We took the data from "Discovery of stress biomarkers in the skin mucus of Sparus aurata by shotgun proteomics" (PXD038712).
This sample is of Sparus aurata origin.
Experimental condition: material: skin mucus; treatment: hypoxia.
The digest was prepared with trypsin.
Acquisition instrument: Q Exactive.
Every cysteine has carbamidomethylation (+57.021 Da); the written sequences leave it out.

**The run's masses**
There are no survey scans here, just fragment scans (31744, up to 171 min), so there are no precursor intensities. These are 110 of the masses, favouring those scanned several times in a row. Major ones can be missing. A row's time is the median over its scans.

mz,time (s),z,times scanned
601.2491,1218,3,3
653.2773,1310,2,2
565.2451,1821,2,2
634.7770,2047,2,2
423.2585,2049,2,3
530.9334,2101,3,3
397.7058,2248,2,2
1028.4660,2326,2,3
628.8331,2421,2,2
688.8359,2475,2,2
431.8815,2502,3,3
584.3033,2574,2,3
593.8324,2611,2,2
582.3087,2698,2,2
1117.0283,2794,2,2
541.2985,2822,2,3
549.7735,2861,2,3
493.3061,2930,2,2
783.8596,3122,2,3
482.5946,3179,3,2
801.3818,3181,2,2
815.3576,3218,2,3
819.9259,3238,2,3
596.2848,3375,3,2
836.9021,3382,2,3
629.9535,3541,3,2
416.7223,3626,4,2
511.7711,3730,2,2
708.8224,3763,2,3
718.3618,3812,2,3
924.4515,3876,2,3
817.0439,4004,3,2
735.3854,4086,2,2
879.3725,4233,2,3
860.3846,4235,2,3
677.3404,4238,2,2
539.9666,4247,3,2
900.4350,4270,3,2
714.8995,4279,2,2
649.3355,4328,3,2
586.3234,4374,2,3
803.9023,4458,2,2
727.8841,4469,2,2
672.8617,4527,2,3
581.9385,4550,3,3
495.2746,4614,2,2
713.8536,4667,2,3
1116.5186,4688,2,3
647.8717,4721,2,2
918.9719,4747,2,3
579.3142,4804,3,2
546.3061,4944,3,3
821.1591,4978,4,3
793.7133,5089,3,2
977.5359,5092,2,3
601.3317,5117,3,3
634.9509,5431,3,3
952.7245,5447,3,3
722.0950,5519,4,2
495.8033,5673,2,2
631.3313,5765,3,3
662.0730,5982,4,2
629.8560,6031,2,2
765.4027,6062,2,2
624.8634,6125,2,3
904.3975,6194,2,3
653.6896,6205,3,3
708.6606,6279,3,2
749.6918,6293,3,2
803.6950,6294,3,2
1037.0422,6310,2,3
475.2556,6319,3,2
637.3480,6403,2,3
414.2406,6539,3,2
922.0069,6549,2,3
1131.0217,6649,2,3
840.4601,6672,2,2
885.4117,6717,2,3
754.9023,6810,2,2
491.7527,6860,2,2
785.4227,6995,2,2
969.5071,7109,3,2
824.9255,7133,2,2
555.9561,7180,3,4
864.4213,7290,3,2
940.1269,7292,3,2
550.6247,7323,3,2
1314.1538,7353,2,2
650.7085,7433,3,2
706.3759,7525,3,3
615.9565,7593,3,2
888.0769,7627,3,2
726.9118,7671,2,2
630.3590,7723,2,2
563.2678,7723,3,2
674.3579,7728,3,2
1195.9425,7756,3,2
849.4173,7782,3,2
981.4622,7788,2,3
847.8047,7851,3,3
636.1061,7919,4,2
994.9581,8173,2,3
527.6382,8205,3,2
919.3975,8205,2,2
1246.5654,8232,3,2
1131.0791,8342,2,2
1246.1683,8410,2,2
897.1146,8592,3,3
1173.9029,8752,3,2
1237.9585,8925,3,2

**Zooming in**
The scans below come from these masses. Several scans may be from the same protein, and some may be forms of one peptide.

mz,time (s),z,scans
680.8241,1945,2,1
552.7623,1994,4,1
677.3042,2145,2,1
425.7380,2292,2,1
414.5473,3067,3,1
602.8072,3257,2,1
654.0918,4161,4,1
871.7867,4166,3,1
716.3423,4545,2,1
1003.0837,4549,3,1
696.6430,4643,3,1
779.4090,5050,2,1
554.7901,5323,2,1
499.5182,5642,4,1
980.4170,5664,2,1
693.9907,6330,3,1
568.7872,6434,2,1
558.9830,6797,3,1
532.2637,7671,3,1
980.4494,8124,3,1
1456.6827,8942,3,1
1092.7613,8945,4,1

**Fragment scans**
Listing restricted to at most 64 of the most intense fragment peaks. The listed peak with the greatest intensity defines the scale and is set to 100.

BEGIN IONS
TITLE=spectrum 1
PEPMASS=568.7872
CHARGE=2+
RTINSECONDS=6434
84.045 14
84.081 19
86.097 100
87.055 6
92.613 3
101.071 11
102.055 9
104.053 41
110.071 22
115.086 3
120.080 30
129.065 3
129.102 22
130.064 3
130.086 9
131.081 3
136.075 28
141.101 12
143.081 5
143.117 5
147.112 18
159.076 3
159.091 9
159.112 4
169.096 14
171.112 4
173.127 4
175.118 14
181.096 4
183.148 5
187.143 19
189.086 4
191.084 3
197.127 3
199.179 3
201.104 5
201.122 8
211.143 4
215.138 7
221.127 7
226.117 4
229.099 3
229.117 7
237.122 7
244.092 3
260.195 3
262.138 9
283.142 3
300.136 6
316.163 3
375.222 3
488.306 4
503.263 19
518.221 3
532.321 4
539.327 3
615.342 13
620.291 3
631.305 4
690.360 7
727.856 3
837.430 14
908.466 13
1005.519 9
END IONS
Likeliest peptide: MPAFSDLIDK
Assignment confidence: 0.99
Fragment annotation: 84.081 imm. K-NH3; 86.097 imm. L/I; 104.053 imm. M; 120.080 imm. F; 129.102 y1-H2O; 130.086 y1-NH3; 141.101 PA-CO internal; 147.112 y1; 169.096 PA internal; 201.104 a2; 201.122 DL-CO internal; 229.099 b2; 229.117 DL internal; 262.138 y2; 300.136 b3; 316.163 PAF internal; 375.222 y3; 488.306 y4; 503.263 y9++; 518.221 PAFSD internal; 631.305 PAFSDL internal; 690.360 y6; 837.430 y7; 908.466 y8; 1005.519 y9

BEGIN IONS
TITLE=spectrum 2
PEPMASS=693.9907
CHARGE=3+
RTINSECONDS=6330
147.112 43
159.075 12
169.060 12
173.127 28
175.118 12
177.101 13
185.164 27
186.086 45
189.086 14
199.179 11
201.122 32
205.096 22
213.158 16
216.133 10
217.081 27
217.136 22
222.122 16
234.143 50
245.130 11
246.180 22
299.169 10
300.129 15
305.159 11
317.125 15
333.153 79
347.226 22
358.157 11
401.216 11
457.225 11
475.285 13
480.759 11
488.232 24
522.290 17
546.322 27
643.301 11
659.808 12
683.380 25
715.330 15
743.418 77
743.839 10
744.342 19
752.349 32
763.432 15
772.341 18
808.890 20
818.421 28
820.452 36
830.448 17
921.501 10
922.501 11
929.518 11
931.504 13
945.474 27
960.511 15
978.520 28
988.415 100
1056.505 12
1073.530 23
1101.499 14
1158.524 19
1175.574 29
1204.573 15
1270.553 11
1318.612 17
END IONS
Likeliest peptide: FGQMLGQNMQDFHAQISK
Assignment confidence: 0.90
Fragment annotation: 147.112 y1; 177.101 a2; 205.096 b2; 216.133 y2-H2O; 234.143 y2; 299.169 LGQ internal; 300.129 GQN internal; 305.159 a3; 317.125 GQM internal; 333.153 b3; 347.226 y3; 475.285 y4; 546.322 y5; 659.808 y11++; 683.380 y6; 715.330 y12-NH3++; 743.839 y13-NH3++; 744.342 b7-H2O; 752.349 y13++; 808.890 y14++; 830.448 y7; 945.474 y8; 1056.505 y9-NH3; 1073.530 y9; 1204.573 y10; 1318.612 y11
Looks chimeric with: TDELREEDIGTGAGLFEVK/3 at m/z 693.68, with 217.081 b2; 246.180 y2; 522.290 y4; 763.432 y7; 820.452 y8; 921.501 y9; 978.520 y10; 988.415 b8; 1101.499 b9; 1158.524 b10

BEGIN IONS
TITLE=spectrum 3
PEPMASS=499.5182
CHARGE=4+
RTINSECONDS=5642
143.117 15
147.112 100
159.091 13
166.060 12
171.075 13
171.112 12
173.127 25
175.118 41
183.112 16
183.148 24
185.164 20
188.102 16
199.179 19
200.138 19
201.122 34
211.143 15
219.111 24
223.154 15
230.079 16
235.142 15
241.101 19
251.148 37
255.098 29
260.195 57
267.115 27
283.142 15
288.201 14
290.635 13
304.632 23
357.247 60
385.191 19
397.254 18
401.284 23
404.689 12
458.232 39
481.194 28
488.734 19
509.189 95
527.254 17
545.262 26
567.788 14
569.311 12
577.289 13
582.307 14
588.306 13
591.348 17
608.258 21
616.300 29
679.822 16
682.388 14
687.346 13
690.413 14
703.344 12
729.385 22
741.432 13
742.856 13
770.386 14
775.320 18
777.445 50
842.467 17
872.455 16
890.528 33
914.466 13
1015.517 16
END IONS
Likeliest peptide: RVSDSAIIHTTMGDIHIK with an M+1 precursor
Assignment confidence: 0.99
Fragment annotation: 147.112 y1; 260.195 y2; 397.254 y3; 458.232 b4; 527.254 b5-H2O; 545.262 b5; 567.788 y10-H2O++; 582.307 b11-H2O++; 588.306 a6; 616.300 b6; 682.388 y6; 729.385 b7; 742.856 b14++; 842.467 b8; 914.466 y8; 1015.517 y9

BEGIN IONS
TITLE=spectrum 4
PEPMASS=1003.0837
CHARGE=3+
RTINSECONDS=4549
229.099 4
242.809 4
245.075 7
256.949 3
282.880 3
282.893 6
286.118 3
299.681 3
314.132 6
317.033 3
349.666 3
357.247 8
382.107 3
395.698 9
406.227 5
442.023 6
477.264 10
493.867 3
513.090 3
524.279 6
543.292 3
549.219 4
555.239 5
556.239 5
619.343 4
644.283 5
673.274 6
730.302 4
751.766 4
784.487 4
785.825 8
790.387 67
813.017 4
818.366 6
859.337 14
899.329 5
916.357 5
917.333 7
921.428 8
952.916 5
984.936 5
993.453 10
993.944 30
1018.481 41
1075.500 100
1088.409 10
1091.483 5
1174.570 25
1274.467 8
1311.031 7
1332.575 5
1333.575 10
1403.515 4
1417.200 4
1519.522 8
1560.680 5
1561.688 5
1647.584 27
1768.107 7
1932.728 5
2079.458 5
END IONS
Likeliest peptide: KADDDQGEGGDGEEDEWVGPMPSEASTAK
Assignment confidence: 0.99
Fragment annotation: 229.099 PM internal; 245.075 ED internal; 286.118 GPM internal; 314.132 PSE internal; 395.698 y8++; 406.227 y4; 477.264 y5; 673.274 b6; 730.302 b7; 790.387 y8; 859.337 b8; 899.329 b9-NH3; 916.357 b9; 917.333 b17++; 921.428 y9; 1018.481 y10; 1075.500 y11; 1088.409 b11; 1174.570 y12; 1274.467 b13; 1403.515 b14; 1647.584 b16; 1932.728 b18

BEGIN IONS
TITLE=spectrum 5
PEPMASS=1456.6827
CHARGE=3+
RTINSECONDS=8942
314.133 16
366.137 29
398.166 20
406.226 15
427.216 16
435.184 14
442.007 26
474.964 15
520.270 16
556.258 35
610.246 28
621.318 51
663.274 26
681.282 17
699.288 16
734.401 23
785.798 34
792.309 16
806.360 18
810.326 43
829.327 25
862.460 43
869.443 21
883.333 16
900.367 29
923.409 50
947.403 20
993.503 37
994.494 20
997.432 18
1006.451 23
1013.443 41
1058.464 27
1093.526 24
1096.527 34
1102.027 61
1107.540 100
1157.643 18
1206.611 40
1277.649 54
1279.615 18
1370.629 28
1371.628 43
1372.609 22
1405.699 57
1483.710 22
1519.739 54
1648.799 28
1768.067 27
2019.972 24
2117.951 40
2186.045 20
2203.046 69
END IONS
Likeliest peptide: EADFFAELTQPANDWNMALPSELEQNGAAVNMQLTNSTAK with an M+1 precursor
Assignment confidence: 0.80
Fragment annotation: 314.133 PSE internal; 398.166 PAND internal; 406.226 y4; 427.216 LPSE internal; 520.270 y5; 556.258 PSELE internal; 610.246 b5; 621.318 y6; 663.274 b6-H2O; 681.282 b6; 734.401 y7; 792.309 b7-H2O; 810.326 b7; 862.460 y8; 923.409 b8; 993.503 y9; 1006.451 b9-H2O; 1093.526 y21-NH3++; 1102.027 y21++; 1107.540 y10; 1206.611 y11; 1277.649 y12; 1405.699 y14; 1519.739 y15; 2186.045 y21-NH3; 2203.046 y21

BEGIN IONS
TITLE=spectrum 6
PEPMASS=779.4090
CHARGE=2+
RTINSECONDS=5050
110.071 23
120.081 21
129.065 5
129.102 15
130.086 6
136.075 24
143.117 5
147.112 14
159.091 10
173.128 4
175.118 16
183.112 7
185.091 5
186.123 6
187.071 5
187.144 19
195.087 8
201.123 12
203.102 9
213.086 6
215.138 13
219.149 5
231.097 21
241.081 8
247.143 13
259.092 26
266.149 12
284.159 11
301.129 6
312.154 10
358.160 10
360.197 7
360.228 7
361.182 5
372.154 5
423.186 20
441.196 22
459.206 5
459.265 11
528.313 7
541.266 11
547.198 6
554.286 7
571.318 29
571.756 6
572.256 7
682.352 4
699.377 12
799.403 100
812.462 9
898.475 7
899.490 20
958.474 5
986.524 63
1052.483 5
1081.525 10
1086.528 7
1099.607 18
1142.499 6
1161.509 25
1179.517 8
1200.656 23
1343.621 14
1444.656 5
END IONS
Likeliest peptide: EEVTISSIQPIGER
Assignment confidence: 0.99
Fragment annotation: 175.118 y1; 231.097 a2; 241.081 b2-H2O; 259.092 b2; 358.160 b3; 361.182 y3; 441.196 b4-H2O; 459.206 b4; 554.286 b5-H2O; 571.318 y5; 682.352 y6-NH3; 699.377 y6; 812.462 y7; 899.490 y8; 986.524 y9; 1099.607 y10; 1200.656 y11

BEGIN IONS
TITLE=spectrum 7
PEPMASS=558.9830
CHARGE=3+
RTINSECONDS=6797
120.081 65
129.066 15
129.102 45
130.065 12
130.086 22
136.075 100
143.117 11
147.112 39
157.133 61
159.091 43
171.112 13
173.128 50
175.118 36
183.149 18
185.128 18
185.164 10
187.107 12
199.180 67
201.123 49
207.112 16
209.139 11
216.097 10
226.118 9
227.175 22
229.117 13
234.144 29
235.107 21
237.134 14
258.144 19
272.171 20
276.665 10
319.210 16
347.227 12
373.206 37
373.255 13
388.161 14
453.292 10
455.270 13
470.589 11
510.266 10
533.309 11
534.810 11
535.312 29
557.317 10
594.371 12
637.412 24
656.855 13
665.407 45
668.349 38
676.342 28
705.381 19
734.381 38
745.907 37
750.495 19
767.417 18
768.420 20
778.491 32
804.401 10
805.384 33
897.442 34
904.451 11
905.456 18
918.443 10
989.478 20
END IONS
Likeliest peptide: ALNRPILYSNWLSK
Assignment confidence: 0.99
Fragment annotation: 129.102 y1-H2O; 130.086 y1-NH3; 136.075 imm. Y; 147.112 y1; 157.133 a2; 159.091 imm. W; 185.128 b2; 234.144 y2; 276.665 b5++; 347.227 y3; 388.161 SNW internal; 455.270 b4; 533.309 y4; 637.412 a6; 665.407 b6; 734.381 y6; 745.907 y12++; 750.495 a7; 778.491 b7; 897.442 y7
Looks chimeric with: LLSLGAQANFFHPEK/3 at m/z 557.97, with 227.175 b2; 373.206 y3; 510.266 y4; 804.401 y6; 918.443 y7; 989.478 y8

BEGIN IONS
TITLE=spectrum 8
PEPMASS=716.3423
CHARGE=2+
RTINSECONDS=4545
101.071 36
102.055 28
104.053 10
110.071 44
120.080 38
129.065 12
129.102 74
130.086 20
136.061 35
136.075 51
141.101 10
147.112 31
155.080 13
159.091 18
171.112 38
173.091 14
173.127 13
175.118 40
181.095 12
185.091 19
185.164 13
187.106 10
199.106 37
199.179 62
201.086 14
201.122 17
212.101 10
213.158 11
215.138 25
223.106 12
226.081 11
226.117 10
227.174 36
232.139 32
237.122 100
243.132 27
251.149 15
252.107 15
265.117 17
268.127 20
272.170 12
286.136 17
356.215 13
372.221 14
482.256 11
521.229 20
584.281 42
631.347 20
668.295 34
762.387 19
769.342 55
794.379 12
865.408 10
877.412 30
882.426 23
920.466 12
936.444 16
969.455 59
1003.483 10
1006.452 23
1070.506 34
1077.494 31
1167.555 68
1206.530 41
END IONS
Likeliest peptide: TYPTSLTFSSDGR
Assignment confidence: 0.99
Fragment annotation: 120.080 imm. F; 136.075 imm. Y; 175.118 y1; 232.139 y2; 237.122 a2; 265.117 b2; 268.127 PTS-H2O internal; 286.136 PTS internal; 521.229 y5; 584.281 y11++; 668.295 y6; 769.342 y7; 882.426 y8; 969.455 y9; 1070.506 y10; 1167.555 y11

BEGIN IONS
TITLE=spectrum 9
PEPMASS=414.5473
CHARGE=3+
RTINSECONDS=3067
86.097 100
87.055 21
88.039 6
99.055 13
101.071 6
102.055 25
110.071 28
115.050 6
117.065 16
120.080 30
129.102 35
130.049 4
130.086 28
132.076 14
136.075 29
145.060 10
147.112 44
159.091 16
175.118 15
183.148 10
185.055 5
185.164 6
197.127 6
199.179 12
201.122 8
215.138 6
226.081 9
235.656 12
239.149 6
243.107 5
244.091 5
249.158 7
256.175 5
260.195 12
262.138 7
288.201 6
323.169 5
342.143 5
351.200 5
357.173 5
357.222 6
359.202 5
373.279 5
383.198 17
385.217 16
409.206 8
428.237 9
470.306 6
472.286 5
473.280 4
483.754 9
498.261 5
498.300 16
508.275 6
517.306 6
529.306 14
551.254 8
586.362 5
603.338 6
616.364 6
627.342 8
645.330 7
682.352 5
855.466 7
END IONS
Likeliest peptide: GSNQPLHVFDK
Assignment confidence: 0.99
Fragment annotation: 86.097 imm. L/I; 87.055 imm. N; 88.039 imm. D; 101.071 imm. Q; 110.071 imm. H; 117.065 a2; 120.080 imm. F; 129.102 y1-H2O; 130.086 y1-NH3; 145.060 b2; 147.112 y1; 243.107 NQ internal; 262.138 y2; 323.169 y5++; 409.206 y3; 428.237 y7++; 483.754 y8-NH3++; 508.275 y4; 645.330 y5; 855.466 y7

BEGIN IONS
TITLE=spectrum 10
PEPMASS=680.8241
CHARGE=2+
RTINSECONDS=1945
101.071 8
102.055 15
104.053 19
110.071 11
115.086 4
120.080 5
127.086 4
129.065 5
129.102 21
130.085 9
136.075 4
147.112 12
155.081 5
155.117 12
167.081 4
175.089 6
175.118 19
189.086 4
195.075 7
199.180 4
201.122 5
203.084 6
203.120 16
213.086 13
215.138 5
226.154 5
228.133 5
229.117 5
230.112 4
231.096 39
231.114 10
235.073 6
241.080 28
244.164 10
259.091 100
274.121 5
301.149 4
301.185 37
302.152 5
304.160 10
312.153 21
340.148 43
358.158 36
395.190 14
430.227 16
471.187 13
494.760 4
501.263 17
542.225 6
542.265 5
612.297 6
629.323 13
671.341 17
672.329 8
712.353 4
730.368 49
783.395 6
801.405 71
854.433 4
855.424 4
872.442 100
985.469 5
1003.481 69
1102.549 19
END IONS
Likeliest peptide: EEVMAATQAEGPK
Assignment confidence: 0.99
Fragment annotation: 101.071 imm. Q; 102.055 a1; 104.053 imm. M; 127.086 GP-CO internal; 129.102 y1-H2O; 130.085 y1-NH3; 147.112 y1; 155.081 GP internal; 175.089 MA-CO internal; 201.122 EV-CO internal; 203.084 MA internal; 203.120 VM-CO internal; 226.154 y2-H2O; 229.117 EV internal; 230.112 TQ internal; 231.096 a2; 231.114 VM internal; 241.080 b2-H2O; 244.164 y2; 259.091 b2; 274.121 MAA internal; 301.149 ATQ internal; 301.185 y3; 302.152 VMA internal; 340.148 b3-H2O; 358.158 b3; 430.227 y4; 471.187 b4-H2O; 501.263 y5; 542.225 b5-H2O; 612.297 y6-NH3; 629.323 y6; 712.353 y7-H2O; 730.368 y7; 783.395 y8-H2O; 801.405 y8; 854.433 y9-H2O; 872.442 y9; 985.469 y10-H2O; 1003.481 y10; 1102.549 y11

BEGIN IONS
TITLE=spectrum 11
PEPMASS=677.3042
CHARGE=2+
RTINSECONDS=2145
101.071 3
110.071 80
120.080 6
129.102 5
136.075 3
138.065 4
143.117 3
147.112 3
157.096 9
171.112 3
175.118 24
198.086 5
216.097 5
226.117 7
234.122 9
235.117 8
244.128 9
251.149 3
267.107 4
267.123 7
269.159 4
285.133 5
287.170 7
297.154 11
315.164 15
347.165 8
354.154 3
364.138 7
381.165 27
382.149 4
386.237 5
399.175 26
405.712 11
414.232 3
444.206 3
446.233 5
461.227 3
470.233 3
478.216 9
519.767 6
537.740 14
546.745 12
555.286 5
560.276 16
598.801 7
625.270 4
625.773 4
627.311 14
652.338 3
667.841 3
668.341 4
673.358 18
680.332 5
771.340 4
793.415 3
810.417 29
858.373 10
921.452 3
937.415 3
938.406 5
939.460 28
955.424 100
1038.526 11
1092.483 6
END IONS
Likeliest peptide: NFHPSTNMSYR
Assignment confidence: 0.99
Fragment annotation: 110.071 imm. H; 120.080 imm. F; 136.075 imm. Y; 175.118 y1; 198.086 TN-H2O internal; 216.097 TN internal; 234.122 a2; 235.117 HP internal; 285.133 FH internal; 381.165 b3-H2O; 382.149 b3-NH3; 399.175 b3; 478.216 y8++; 537.740 y9-H2O++; 546.745 y9++; 771.340 y6; 858.373 y7; 937.415 y8-H2O; 938.406 y8-NH3; 955.424 y8; 1092.483 y9
Looks chimeric with: VGSAVEHLNVGDR/2 at m/z 676.85, with 157.096 b2; 244.128 b3; 315.164 b4; 347.165 y3; 414.232 b5; 446.233 y4; 560.276 y5; 673.358 y6; 680.332 b7; 793.415 b8; 810.417 y7; 939.460 y8; 1038.526 y9

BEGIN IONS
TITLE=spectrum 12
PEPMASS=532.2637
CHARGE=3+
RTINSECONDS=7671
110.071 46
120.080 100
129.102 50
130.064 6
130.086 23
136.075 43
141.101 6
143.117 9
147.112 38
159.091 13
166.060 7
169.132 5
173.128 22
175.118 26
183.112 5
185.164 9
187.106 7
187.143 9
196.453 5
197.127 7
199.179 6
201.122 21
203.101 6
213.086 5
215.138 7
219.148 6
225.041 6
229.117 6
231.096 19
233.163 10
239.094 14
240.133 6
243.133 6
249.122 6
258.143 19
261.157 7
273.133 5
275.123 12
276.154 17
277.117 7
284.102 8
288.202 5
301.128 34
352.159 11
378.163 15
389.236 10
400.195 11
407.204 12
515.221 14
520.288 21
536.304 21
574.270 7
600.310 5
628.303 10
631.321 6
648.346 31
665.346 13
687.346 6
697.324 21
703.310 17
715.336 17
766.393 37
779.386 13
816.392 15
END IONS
Likeliest peptide: HHGELELMQIMTR
Assignment confidence: 0.99
Fragment annotation: 110.071 imm. H; 175.118 y1; 231.096 b4++; 275.123 b2; 352.159 b6++; 407.204 y3; 520.288 y4; 574.270 b5; 631.321 y5-NH3; 648.346 y5; 703.310 b6; 779.386 y6; 816.392 b7
Looks chimeric with: YHVDLSLTEFIEK/3 at m/z 531.94, with 147.112 y1; 276.154 y2; 301.128 b2; 389.236 y3; 400.195 b3; 515.221 b4; 536.304 y4; 628.303 b5; 665.346 y5; 715.336 b6; 766.393 y6

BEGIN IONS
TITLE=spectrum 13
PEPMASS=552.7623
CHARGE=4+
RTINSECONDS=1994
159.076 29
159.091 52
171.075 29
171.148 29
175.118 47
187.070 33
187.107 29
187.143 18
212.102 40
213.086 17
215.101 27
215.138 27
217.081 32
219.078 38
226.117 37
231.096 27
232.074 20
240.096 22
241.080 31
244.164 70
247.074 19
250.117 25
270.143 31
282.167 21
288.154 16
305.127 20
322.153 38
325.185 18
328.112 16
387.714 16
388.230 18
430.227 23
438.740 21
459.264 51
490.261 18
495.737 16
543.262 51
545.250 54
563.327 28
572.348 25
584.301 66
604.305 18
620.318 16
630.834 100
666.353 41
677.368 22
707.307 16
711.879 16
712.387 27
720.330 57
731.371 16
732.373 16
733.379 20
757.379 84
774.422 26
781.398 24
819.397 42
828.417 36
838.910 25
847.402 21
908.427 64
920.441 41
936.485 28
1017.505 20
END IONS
Likeliest peptide: ADVDMDTEAPQVSHKPGGEPK
Assignment confidence: 0.99
Fragment annotation: 159.076 a2; 187.070 b2; 187.107 y3++; 212.102 PGG internal; 244.164 y2; 325.185 PQV internal; 430.227 y4; 584.301 y6; 630.834 y12++; 666.353 y13++; 677.368 PQVSHK internal; 781.398 y15++; 838.910 y16++; 936.485 y9

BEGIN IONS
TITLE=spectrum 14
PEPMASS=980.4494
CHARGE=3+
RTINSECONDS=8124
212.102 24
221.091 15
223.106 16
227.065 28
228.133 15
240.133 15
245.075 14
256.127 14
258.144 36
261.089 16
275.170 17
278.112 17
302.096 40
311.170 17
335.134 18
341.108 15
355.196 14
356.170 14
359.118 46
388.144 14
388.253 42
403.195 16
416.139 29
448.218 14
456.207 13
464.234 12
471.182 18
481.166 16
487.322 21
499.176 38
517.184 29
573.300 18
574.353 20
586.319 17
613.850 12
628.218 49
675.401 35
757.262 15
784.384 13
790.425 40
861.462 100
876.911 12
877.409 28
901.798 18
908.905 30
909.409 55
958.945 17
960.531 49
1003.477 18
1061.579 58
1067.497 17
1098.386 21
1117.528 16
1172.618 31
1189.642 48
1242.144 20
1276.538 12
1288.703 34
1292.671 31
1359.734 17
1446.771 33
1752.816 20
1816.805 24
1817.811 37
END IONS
Likeliest peptide: (+42.01)-SDGGGTEENSGTMEVSAVQTVADTSVLQK
Assignment confidence: 0.99
Fragment annotation: 227.065 b2-H2O; 228.133 VQ internal; 245.075 b2; 258.144 y2-NH3; 261.089 ME internal; 275.170 y2; 302.096 b3; 341.108 b4-H2O; 359.118 b4; 388.144 a5; 388.253 y3; 416.139 b5; 487.322 y4; 499.176 b6-H2O; 517.184 b6; 574.353 y5; 586.319 y11-H2O++; 628.218 b7-H2O; 675.401 y6; 757.262 b8-H2O; 790.425 y7; 861.462 y8; 960.531 y9; 1061.579 y10; 1172.618 y11-NH3; 1189.642 y11; 1288.703 y12; 1359.734 y13; 1446.771 y14
Looks chimeric with: IGYNPASVAFVPISGWHGDNM(+15.99)LETSEK/3 at m/z 979.14, with 448.218 b4; 464.234 y4; 1276.538 y11; 1816.805 y16

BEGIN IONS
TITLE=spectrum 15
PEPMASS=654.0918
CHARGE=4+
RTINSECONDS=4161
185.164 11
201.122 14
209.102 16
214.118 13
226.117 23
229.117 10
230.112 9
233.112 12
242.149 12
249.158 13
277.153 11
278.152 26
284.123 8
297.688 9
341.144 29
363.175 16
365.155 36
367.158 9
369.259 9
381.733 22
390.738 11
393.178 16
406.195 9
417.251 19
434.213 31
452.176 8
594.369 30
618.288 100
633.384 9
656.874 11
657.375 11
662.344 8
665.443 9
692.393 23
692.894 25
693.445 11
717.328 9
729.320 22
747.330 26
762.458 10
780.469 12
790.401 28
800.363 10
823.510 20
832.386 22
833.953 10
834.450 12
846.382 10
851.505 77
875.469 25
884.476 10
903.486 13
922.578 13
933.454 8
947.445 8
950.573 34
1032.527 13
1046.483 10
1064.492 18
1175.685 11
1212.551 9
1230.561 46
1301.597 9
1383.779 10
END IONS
Likeliest peptide: VLRPQVSAVPQHAPGETVEPQDMK
Assignment confidence: 0.99
Fragment annotation: 185.164 a2; 201.122 TV internal; 209.102 HA internal; 226.117 PQ internal; 229.117 VE internal; 278.152 y2; 284.123 PGE internal; 297.688 b5++; 341.144 PQD internal; 363.175 PQH internal; 369.259 b3; 381.733 b7-H2O++; 390.738 b7++; 393.178 y3; 417.251 b8-H2O++; 434.213 PQHA internal; 594.369 b5; 618.288 y5; 656.874 b12++; 657.375 b12++ M+1; 692.393 b13++; 692.894 b13++ M+1; 729.320 y6-H2O; 747.330 y6; 762.458 b7-H2O; 780.469 b7; 823.510 a8; 832.386 y15++; 833.953 b16++; 834.450 b16++ M+1; 851.505 b8; 875.469 b17-H2O++; 884.476 b17++; 922.578 a9; 947.445 y8; 950.573 b9; 1175.685 b11; 1212.551 y11-H2O; 1230.561 y11; 1301.597 y12; 1383.779 b13

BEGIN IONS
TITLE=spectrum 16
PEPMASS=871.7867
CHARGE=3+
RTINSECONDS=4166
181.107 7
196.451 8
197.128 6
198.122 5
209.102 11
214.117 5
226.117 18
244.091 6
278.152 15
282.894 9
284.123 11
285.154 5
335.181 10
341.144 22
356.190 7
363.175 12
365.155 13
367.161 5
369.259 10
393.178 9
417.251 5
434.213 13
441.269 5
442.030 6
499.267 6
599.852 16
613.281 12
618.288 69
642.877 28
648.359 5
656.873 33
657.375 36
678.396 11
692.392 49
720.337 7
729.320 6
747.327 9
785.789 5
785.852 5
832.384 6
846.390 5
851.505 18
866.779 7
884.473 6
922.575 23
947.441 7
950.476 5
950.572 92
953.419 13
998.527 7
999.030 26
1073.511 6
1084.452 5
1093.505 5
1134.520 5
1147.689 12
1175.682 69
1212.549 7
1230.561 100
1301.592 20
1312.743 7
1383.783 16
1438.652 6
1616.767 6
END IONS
Same neutral mass as scan 15, in a different charge state and at about the same time. The peaks in common include scan 15's y2, y3, y5, y6, y8, y11, y12 and y15++.
Likeliest peptide: VLRPQVSAVPQHAPGETVEPQDMK
Assignment confidence: 0.99
Fragment annotation: 181.107 HA-CO internal; 197.128 VP internal; 198.122 PQ-CO internal; 209.102 HA internal; 226.117 PQ internal; 244.091 QD internal; 278.152 y2; 284.123 PGE internal; 341.144 PQD internal; 363.175 PQH internal; 369.259 b3; 393.178 y3; 417.251 b8-H2O++; 434.213 PQHA internal; 613.281 PGETVE internal; 618.288 y5; 648.359 b12-NH3++; 656.873 b12++; 657.375 b12++ M+1; 692.392 b13++; 729.320 y6-H2O; 747.327 y6; 832.384 y15++; 846.390 y7; 851.505 b8; 884.473 b17++; 922.575 a9; 947.441 y8; 950.572 b9; 998.527 b19++; 1147.689 a11; 1175.682 b11; 1212.549 y11-H2O; 1230.561 y11; 1301.592 y12; 1312.743 b12; 1383.783 b13; 1438.652 y13

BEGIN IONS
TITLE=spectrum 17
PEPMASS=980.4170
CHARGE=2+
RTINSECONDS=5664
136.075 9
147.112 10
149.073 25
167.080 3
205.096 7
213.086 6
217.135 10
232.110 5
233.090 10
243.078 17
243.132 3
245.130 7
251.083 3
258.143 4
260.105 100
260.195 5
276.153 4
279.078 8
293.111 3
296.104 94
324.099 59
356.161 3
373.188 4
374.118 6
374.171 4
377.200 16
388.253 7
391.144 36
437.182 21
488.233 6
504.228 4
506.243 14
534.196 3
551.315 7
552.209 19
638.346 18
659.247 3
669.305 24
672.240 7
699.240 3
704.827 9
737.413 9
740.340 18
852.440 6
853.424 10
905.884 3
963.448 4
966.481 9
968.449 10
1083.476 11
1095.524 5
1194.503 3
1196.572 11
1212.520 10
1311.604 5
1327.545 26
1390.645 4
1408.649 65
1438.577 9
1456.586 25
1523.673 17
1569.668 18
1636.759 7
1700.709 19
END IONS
Likeliest peptide: MQMLEDEDDLAYETEK
Assignment confidence: 0.99
Fragment annotation: 136.075 imm. Y; 147.112 y1; 217.135 ML-CO internal; 232.110 a2; 243.078 b2-NH3; 243.132 LE internal; 245.130 ML internal; 258.143 y2-H2O; 260.105 b2; 276.153 y2; 293.111 YE internal; 356.161 MLE-H2O internal; 373.188 QML internal; 374.118 b3-NH3; 374.171 MLE internal; 377.200 y3; 391.144 b3; 488.233 y4-H2O; 504.228 b4; 506.243 y4; 669.305 y5; 740.340 y6; 853.424 y7; 905.884 y15-H2O++; 968.449 y8; 1083.476 y9; 1194.503 y10-H2O; 1212.520 y10; 1327.545 y11; 1438.577 y12-H2O; 1456.586 y12; 1569.668 y13; 1700.709 y14
Looks chimeric with: CYLDPDTENDVSYGALK/2 at m/z 980.44, with 260.195 y2; 324.099 b2; 388.253 y4; 437.182 b3; 551.315 y5; 552.209 b4; 638.346 y6; 737.413 y7; 852.440 y8; 966.481 y9; 1095.524 y10; 1196.572 y11; 1311.604 y12; 1408.649 y13; 1523.673 y14; 1636.759 y15

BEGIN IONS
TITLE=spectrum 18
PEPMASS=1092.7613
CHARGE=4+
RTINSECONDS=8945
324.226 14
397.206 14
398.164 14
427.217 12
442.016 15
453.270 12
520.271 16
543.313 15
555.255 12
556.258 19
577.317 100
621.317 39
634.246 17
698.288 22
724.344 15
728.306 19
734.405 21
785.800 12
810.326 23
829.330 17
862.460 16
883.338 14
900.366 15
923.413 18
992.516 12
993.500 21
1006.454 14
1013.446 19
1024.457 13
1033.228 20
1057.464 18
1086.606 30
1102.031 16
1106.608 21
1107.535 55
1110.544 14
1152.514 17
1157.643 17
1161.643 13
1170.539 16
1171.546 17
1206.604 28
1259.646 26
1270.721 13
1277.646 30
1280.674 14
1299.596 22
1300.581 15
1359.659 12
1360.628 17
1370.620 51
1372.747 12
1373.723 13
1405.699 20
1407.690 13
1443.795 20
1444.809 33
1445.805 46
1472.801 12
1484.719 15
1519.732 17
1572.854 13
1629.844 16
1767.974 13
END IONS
Likeliest peptide: EADFFAELTQPANDWNMALPSELEQNGAAVNMQLTNSTAK with an M+1 precursor
Assignment confidence: 0.65
Lower-ranked matches: EADFFAELTQPANDWN(+0.98)MALPSELEQNGAAVNMQLTNSTAK 0.10; EADFFAELTQPAN(+0.98)DWNMALPSELEQNGAAVNMQLTNSTAK 0.10
Fragment annotation under the best match: 398.164 PAND internal; 427.217 LPSE internal; 520.271 y5; 556.258 PSELE internal; 621.317 y6; 698.288 PANDWN internal; 734.405 y7; 810.326 b7; 862.460 y8; 923.413 b8; 993.500 y9; 1006.454 b9-H2O; 1024.457 b9; 1102.031 y21++; 1107.535 y10; 1152.514 b10; 1206.604 y11; 1259.646 y12-H2O; 1277.646 y12; 1405.699 y14; 1519.732 y15

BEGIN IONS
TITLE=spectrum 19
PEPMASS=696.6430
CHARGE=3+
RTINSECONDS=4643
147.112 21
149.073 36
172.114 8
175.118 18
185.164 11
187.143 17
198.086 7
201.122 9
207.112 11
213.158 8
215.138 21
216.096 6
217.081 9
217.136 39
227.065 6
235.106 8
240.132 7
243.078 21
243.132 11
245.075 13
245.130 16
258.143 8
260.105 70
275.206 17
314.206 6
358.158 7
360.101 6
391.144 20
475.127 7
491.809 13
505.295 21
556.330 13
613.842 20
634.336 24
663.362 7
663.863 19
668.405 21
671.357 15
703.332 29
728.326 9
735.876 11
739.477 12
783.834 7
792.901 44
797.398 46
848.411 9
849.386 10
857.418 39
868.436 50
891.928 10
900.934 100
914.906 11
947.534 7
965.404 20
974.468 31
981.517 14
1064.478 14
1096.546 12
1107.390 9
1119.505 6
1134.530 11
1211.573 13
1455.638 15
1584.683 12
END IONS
Against scan 17, the neutral mass is about 128.09 Da heavier. The peaks in common include that scan's b2, b3 and y1. Shifted by that mass: scan 17's y3 to 505.295 (y4 here), y4 to 634.336 (y5 here), y5 to 797.398 (y6 here), y6 to 868.436 (y7 here), y7 to 981.517 (y8 here).
Likeliest peptide: MQMLEDEDDLAYETEKK
Assignment confidence: 0.99
Fragment annotation: 147.112 y1; 243.078 b2-NH3; 260.105 b2; 275.206 y2; 358.158 LED internal; 360.101 DED internal; 391.144 b3; 475.127 DEDD internal; 505.295 y4; 634.336 y5; 728.326 y12++; 783.834 y13-H2O++; 797.398 y6; 849.386 y14++; 868.436 y7; 914.906 y15++; 981.517 y8; 1096.546 y9; 1107.390 b9; 1211.573 y10; 1455.638 y12; 1584.683 y13

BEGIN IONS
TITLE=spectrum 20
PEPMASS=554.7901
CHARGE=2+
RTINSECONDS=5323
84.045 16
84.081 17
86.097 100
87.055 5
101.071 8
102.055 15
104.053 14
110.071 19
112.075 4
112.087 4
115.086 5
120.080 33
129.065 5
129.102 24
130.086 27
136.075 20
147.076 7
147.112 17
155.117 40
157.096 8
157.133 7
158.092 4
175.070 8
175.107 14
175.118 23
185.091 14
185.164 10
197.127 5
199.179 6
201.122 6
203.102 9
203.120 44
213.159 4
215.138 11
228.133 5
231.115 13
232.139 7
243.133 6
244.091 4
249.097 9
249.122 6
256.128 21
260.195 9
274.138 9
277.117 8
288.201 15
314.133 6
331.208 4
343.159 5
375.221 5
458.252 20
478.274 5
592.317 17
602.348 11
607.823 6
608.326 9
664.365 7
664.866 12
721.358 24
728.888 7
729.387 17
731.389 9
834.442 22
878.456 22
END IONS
Likeliest peptide: VMFEVQDLK
Assignment confidence: 0.99
Fragment annotation: 84.045 imm. E-H2O; 84.081 imm. K-NH3; 86.097 imm. L/I; 101.071 imm. Q; 102.055 imm. E; 104.053 imm. M; 120.080 imm. F; 129.102 y1-H2O; 130.086 y1-NH3; 147.112 y1; 203.120 a2; 231.115 b2; 260.195 y2; 343.159 VQD internal; 375.221 y3; 602.348 y5; 731.389 y6; 878.456 y7

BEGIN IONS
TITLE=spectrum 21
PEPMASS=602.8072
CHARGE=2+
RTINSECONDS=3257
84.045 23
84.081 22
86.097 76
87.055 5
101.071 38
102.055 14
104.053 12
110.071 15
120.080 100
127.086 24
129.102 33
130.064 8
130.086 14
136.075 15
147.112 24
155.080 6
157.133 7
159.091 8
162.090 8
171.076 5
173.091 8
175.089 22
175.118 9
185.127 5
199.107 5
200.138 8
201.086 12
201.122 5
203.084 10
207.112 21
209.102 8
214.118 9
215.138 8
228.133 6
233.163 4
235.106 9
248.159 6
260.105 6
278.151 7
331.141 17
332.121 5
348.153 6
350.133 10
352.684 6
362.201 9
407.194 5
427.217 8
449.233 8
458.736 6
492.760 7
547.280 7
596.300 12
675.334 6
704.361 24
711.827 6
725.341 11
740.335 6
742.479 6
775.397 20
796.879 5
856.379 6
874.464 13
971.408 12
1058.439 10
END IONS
Likeliest peptide: AMQVAPTVEMK
Assignment confidence: 0.99
Fragment annotation: 84.045 imm. E-H2O; 84.081 imm. K-NH3; 101.071 imm. Q; 102.055 imm. E; 104.053 imm. M; 129.102 y1-H2O; 130.086 y1-NH3; 147.112 y1; 175.089 a2; 203.084 b2; 278.151 y2; 331.141 b3; 352.684 y6++; 407.194 y3; 427.217 PTVE internal; 492.760 y9-H2O++; 704.361 y6; 775.397 y7; 874.464 y8
Looks chimeric with: FSDMEFSNTK/2 at m/z 603.26, with 235.106 b2; 248.159 y2; 350.133 b3; 362.201 y3; 449.233 y4; 596.300 y5; 725.341 y6; 856.379 y7; 971.408 y8; 1058.439 y9

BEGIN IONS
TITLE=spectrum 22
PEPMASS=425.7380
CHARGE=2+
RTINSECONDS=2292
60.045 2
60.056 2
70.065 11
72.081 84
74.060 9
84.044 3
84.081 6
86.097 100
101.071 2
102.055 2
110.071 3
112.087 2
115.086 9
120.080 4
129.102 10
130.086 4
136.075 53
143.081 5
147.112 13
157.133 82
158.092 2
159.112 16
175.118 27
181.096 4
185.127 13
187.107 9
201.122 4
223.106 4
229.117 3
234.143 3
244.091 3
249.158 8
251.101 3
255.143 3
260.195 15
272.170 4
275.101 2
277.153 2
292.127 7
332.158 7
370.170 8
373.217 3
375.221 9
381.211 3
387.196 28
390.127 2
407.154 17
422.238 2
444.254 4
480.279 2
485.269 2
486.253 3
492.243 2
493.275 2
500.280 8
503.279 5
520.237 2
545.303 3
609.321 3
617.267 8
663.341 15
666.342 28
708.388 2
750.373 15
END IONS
Likeliest peptide: AAVEVFSK
Assignment confidence: 0.95
Fragment annotation: 60.045 imm. S; 72.081 imm. V; 84.044 imm. E-H2O; 84.081 imm. K-NH3; 102.055 imm. E; 115.086 a2; 120.080 imm. F; 129.102 y1-H2O; 130.086 y1-NH3; 143.081 b2; 147.112 y1; 234.143 y2; 381.211 y3; 480.279 y4; 609.321 y5; 708.388 y6

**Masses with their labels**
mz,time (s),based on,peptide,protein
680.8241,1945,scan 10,EEVMAATQAEGPK,PPWD1
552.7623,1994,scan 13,ADVDMDTEAPQVSHKPGGEPK,DYNC1H1
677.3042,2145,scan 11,NFHPSTNMSYR,CASP3
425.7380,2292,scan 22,AAVEVFSK,CASP3
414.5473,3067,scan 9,GSNQPLHVFDK,PPWD1
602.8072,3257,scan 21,AMQVAPTVEMK,PPWD1
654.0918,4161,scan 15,VLRPQVSAVPQHAPGETVEPQDMK,DYNC1H1
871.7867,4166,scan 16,VLRPQVSAVPQHAPGETVEPQDMK,DYNC1H1
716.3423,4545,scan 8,TYPTSLTFSSDGR,PPWD1
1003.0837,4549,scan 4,KADDDQGEGGDGEEDEWVGPMPSEASTAK,PPWD1
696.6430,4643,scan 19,MQMLEDEDDLAYETEKK,DYNC1H1
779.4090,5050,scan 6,EEVTISSIQPIGER,ARFGAP2
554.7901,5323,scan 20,VMFEVQDLK,DYNC1H1
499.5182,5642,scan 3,RVSDSAIIHTTMGDIHIK with an M+1 precursor,PPWD1
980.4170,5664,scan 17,MQMLEDEDDLAYETEK,DYNC1H1
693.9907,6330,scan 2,FGQMLGQNMQDFHAQISK,DYNC1H1
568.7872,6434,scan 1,MPAFSDLIDK,DYNC1H1
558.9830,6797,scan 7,ALNRPILYSNWLSK,DYNC1H1
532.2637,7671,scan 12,HHGELELMQIMTR,CASP3
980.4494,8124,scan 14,(+42.01)-SDGGGTEENSGTMEVSAVQTVADTSVLQK,DYNC1H1
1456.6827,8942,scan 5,EADFFAELTQPANDWNMALPSELEQNGAAVNMQLTNSTAK with an M+1 precursor (uncertain),"ARFGAP2, if the peptide is right"
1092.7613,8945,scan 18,EADFFAELTQPANDWNMALPSELEQNGAAVNMQLTNSTAK with an M+1 precursor (uncertain),ARFGAP2

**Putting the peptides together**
- Scans 1, 2, 7, 13, 14, 15, 16, 17, 19 and 20: 9 peptides of Cytoplasmic dynein 1 heavy chain 1 (DYNC1H1, A0A671V6I0). These scans cover residues 2-30, 481-504, 932-952, 1129-1146, 2338-2346, 2862-2875, 3937-3946 and 4342-4358 of its 4640 residues.
- Scans 3, 4, 8, 9, 10 and 21: 6 peptides of peptidylprolyl isomerase (PPWD1, A0A671WNU3). These scans cover residues 35-63, 212-222, 283-295, 414-424 and 478-508 of its 648 residues.
- Scans 6 and 18: 2 peptides of ADP-ribosylation factor GTPase-activating protein 2 (ARFGAP2, A0A671XEL3). These scans cover residues 150-189 and 417-430 of its 548 residues. Scan 5 may belong here too.
- Scans 11, 12 and 22: 3 peptides of Caspase-3 (CASP3, A0A671VEE6). These scans cover residues 69-79, 88-95 and 239-251 of its 290 residues.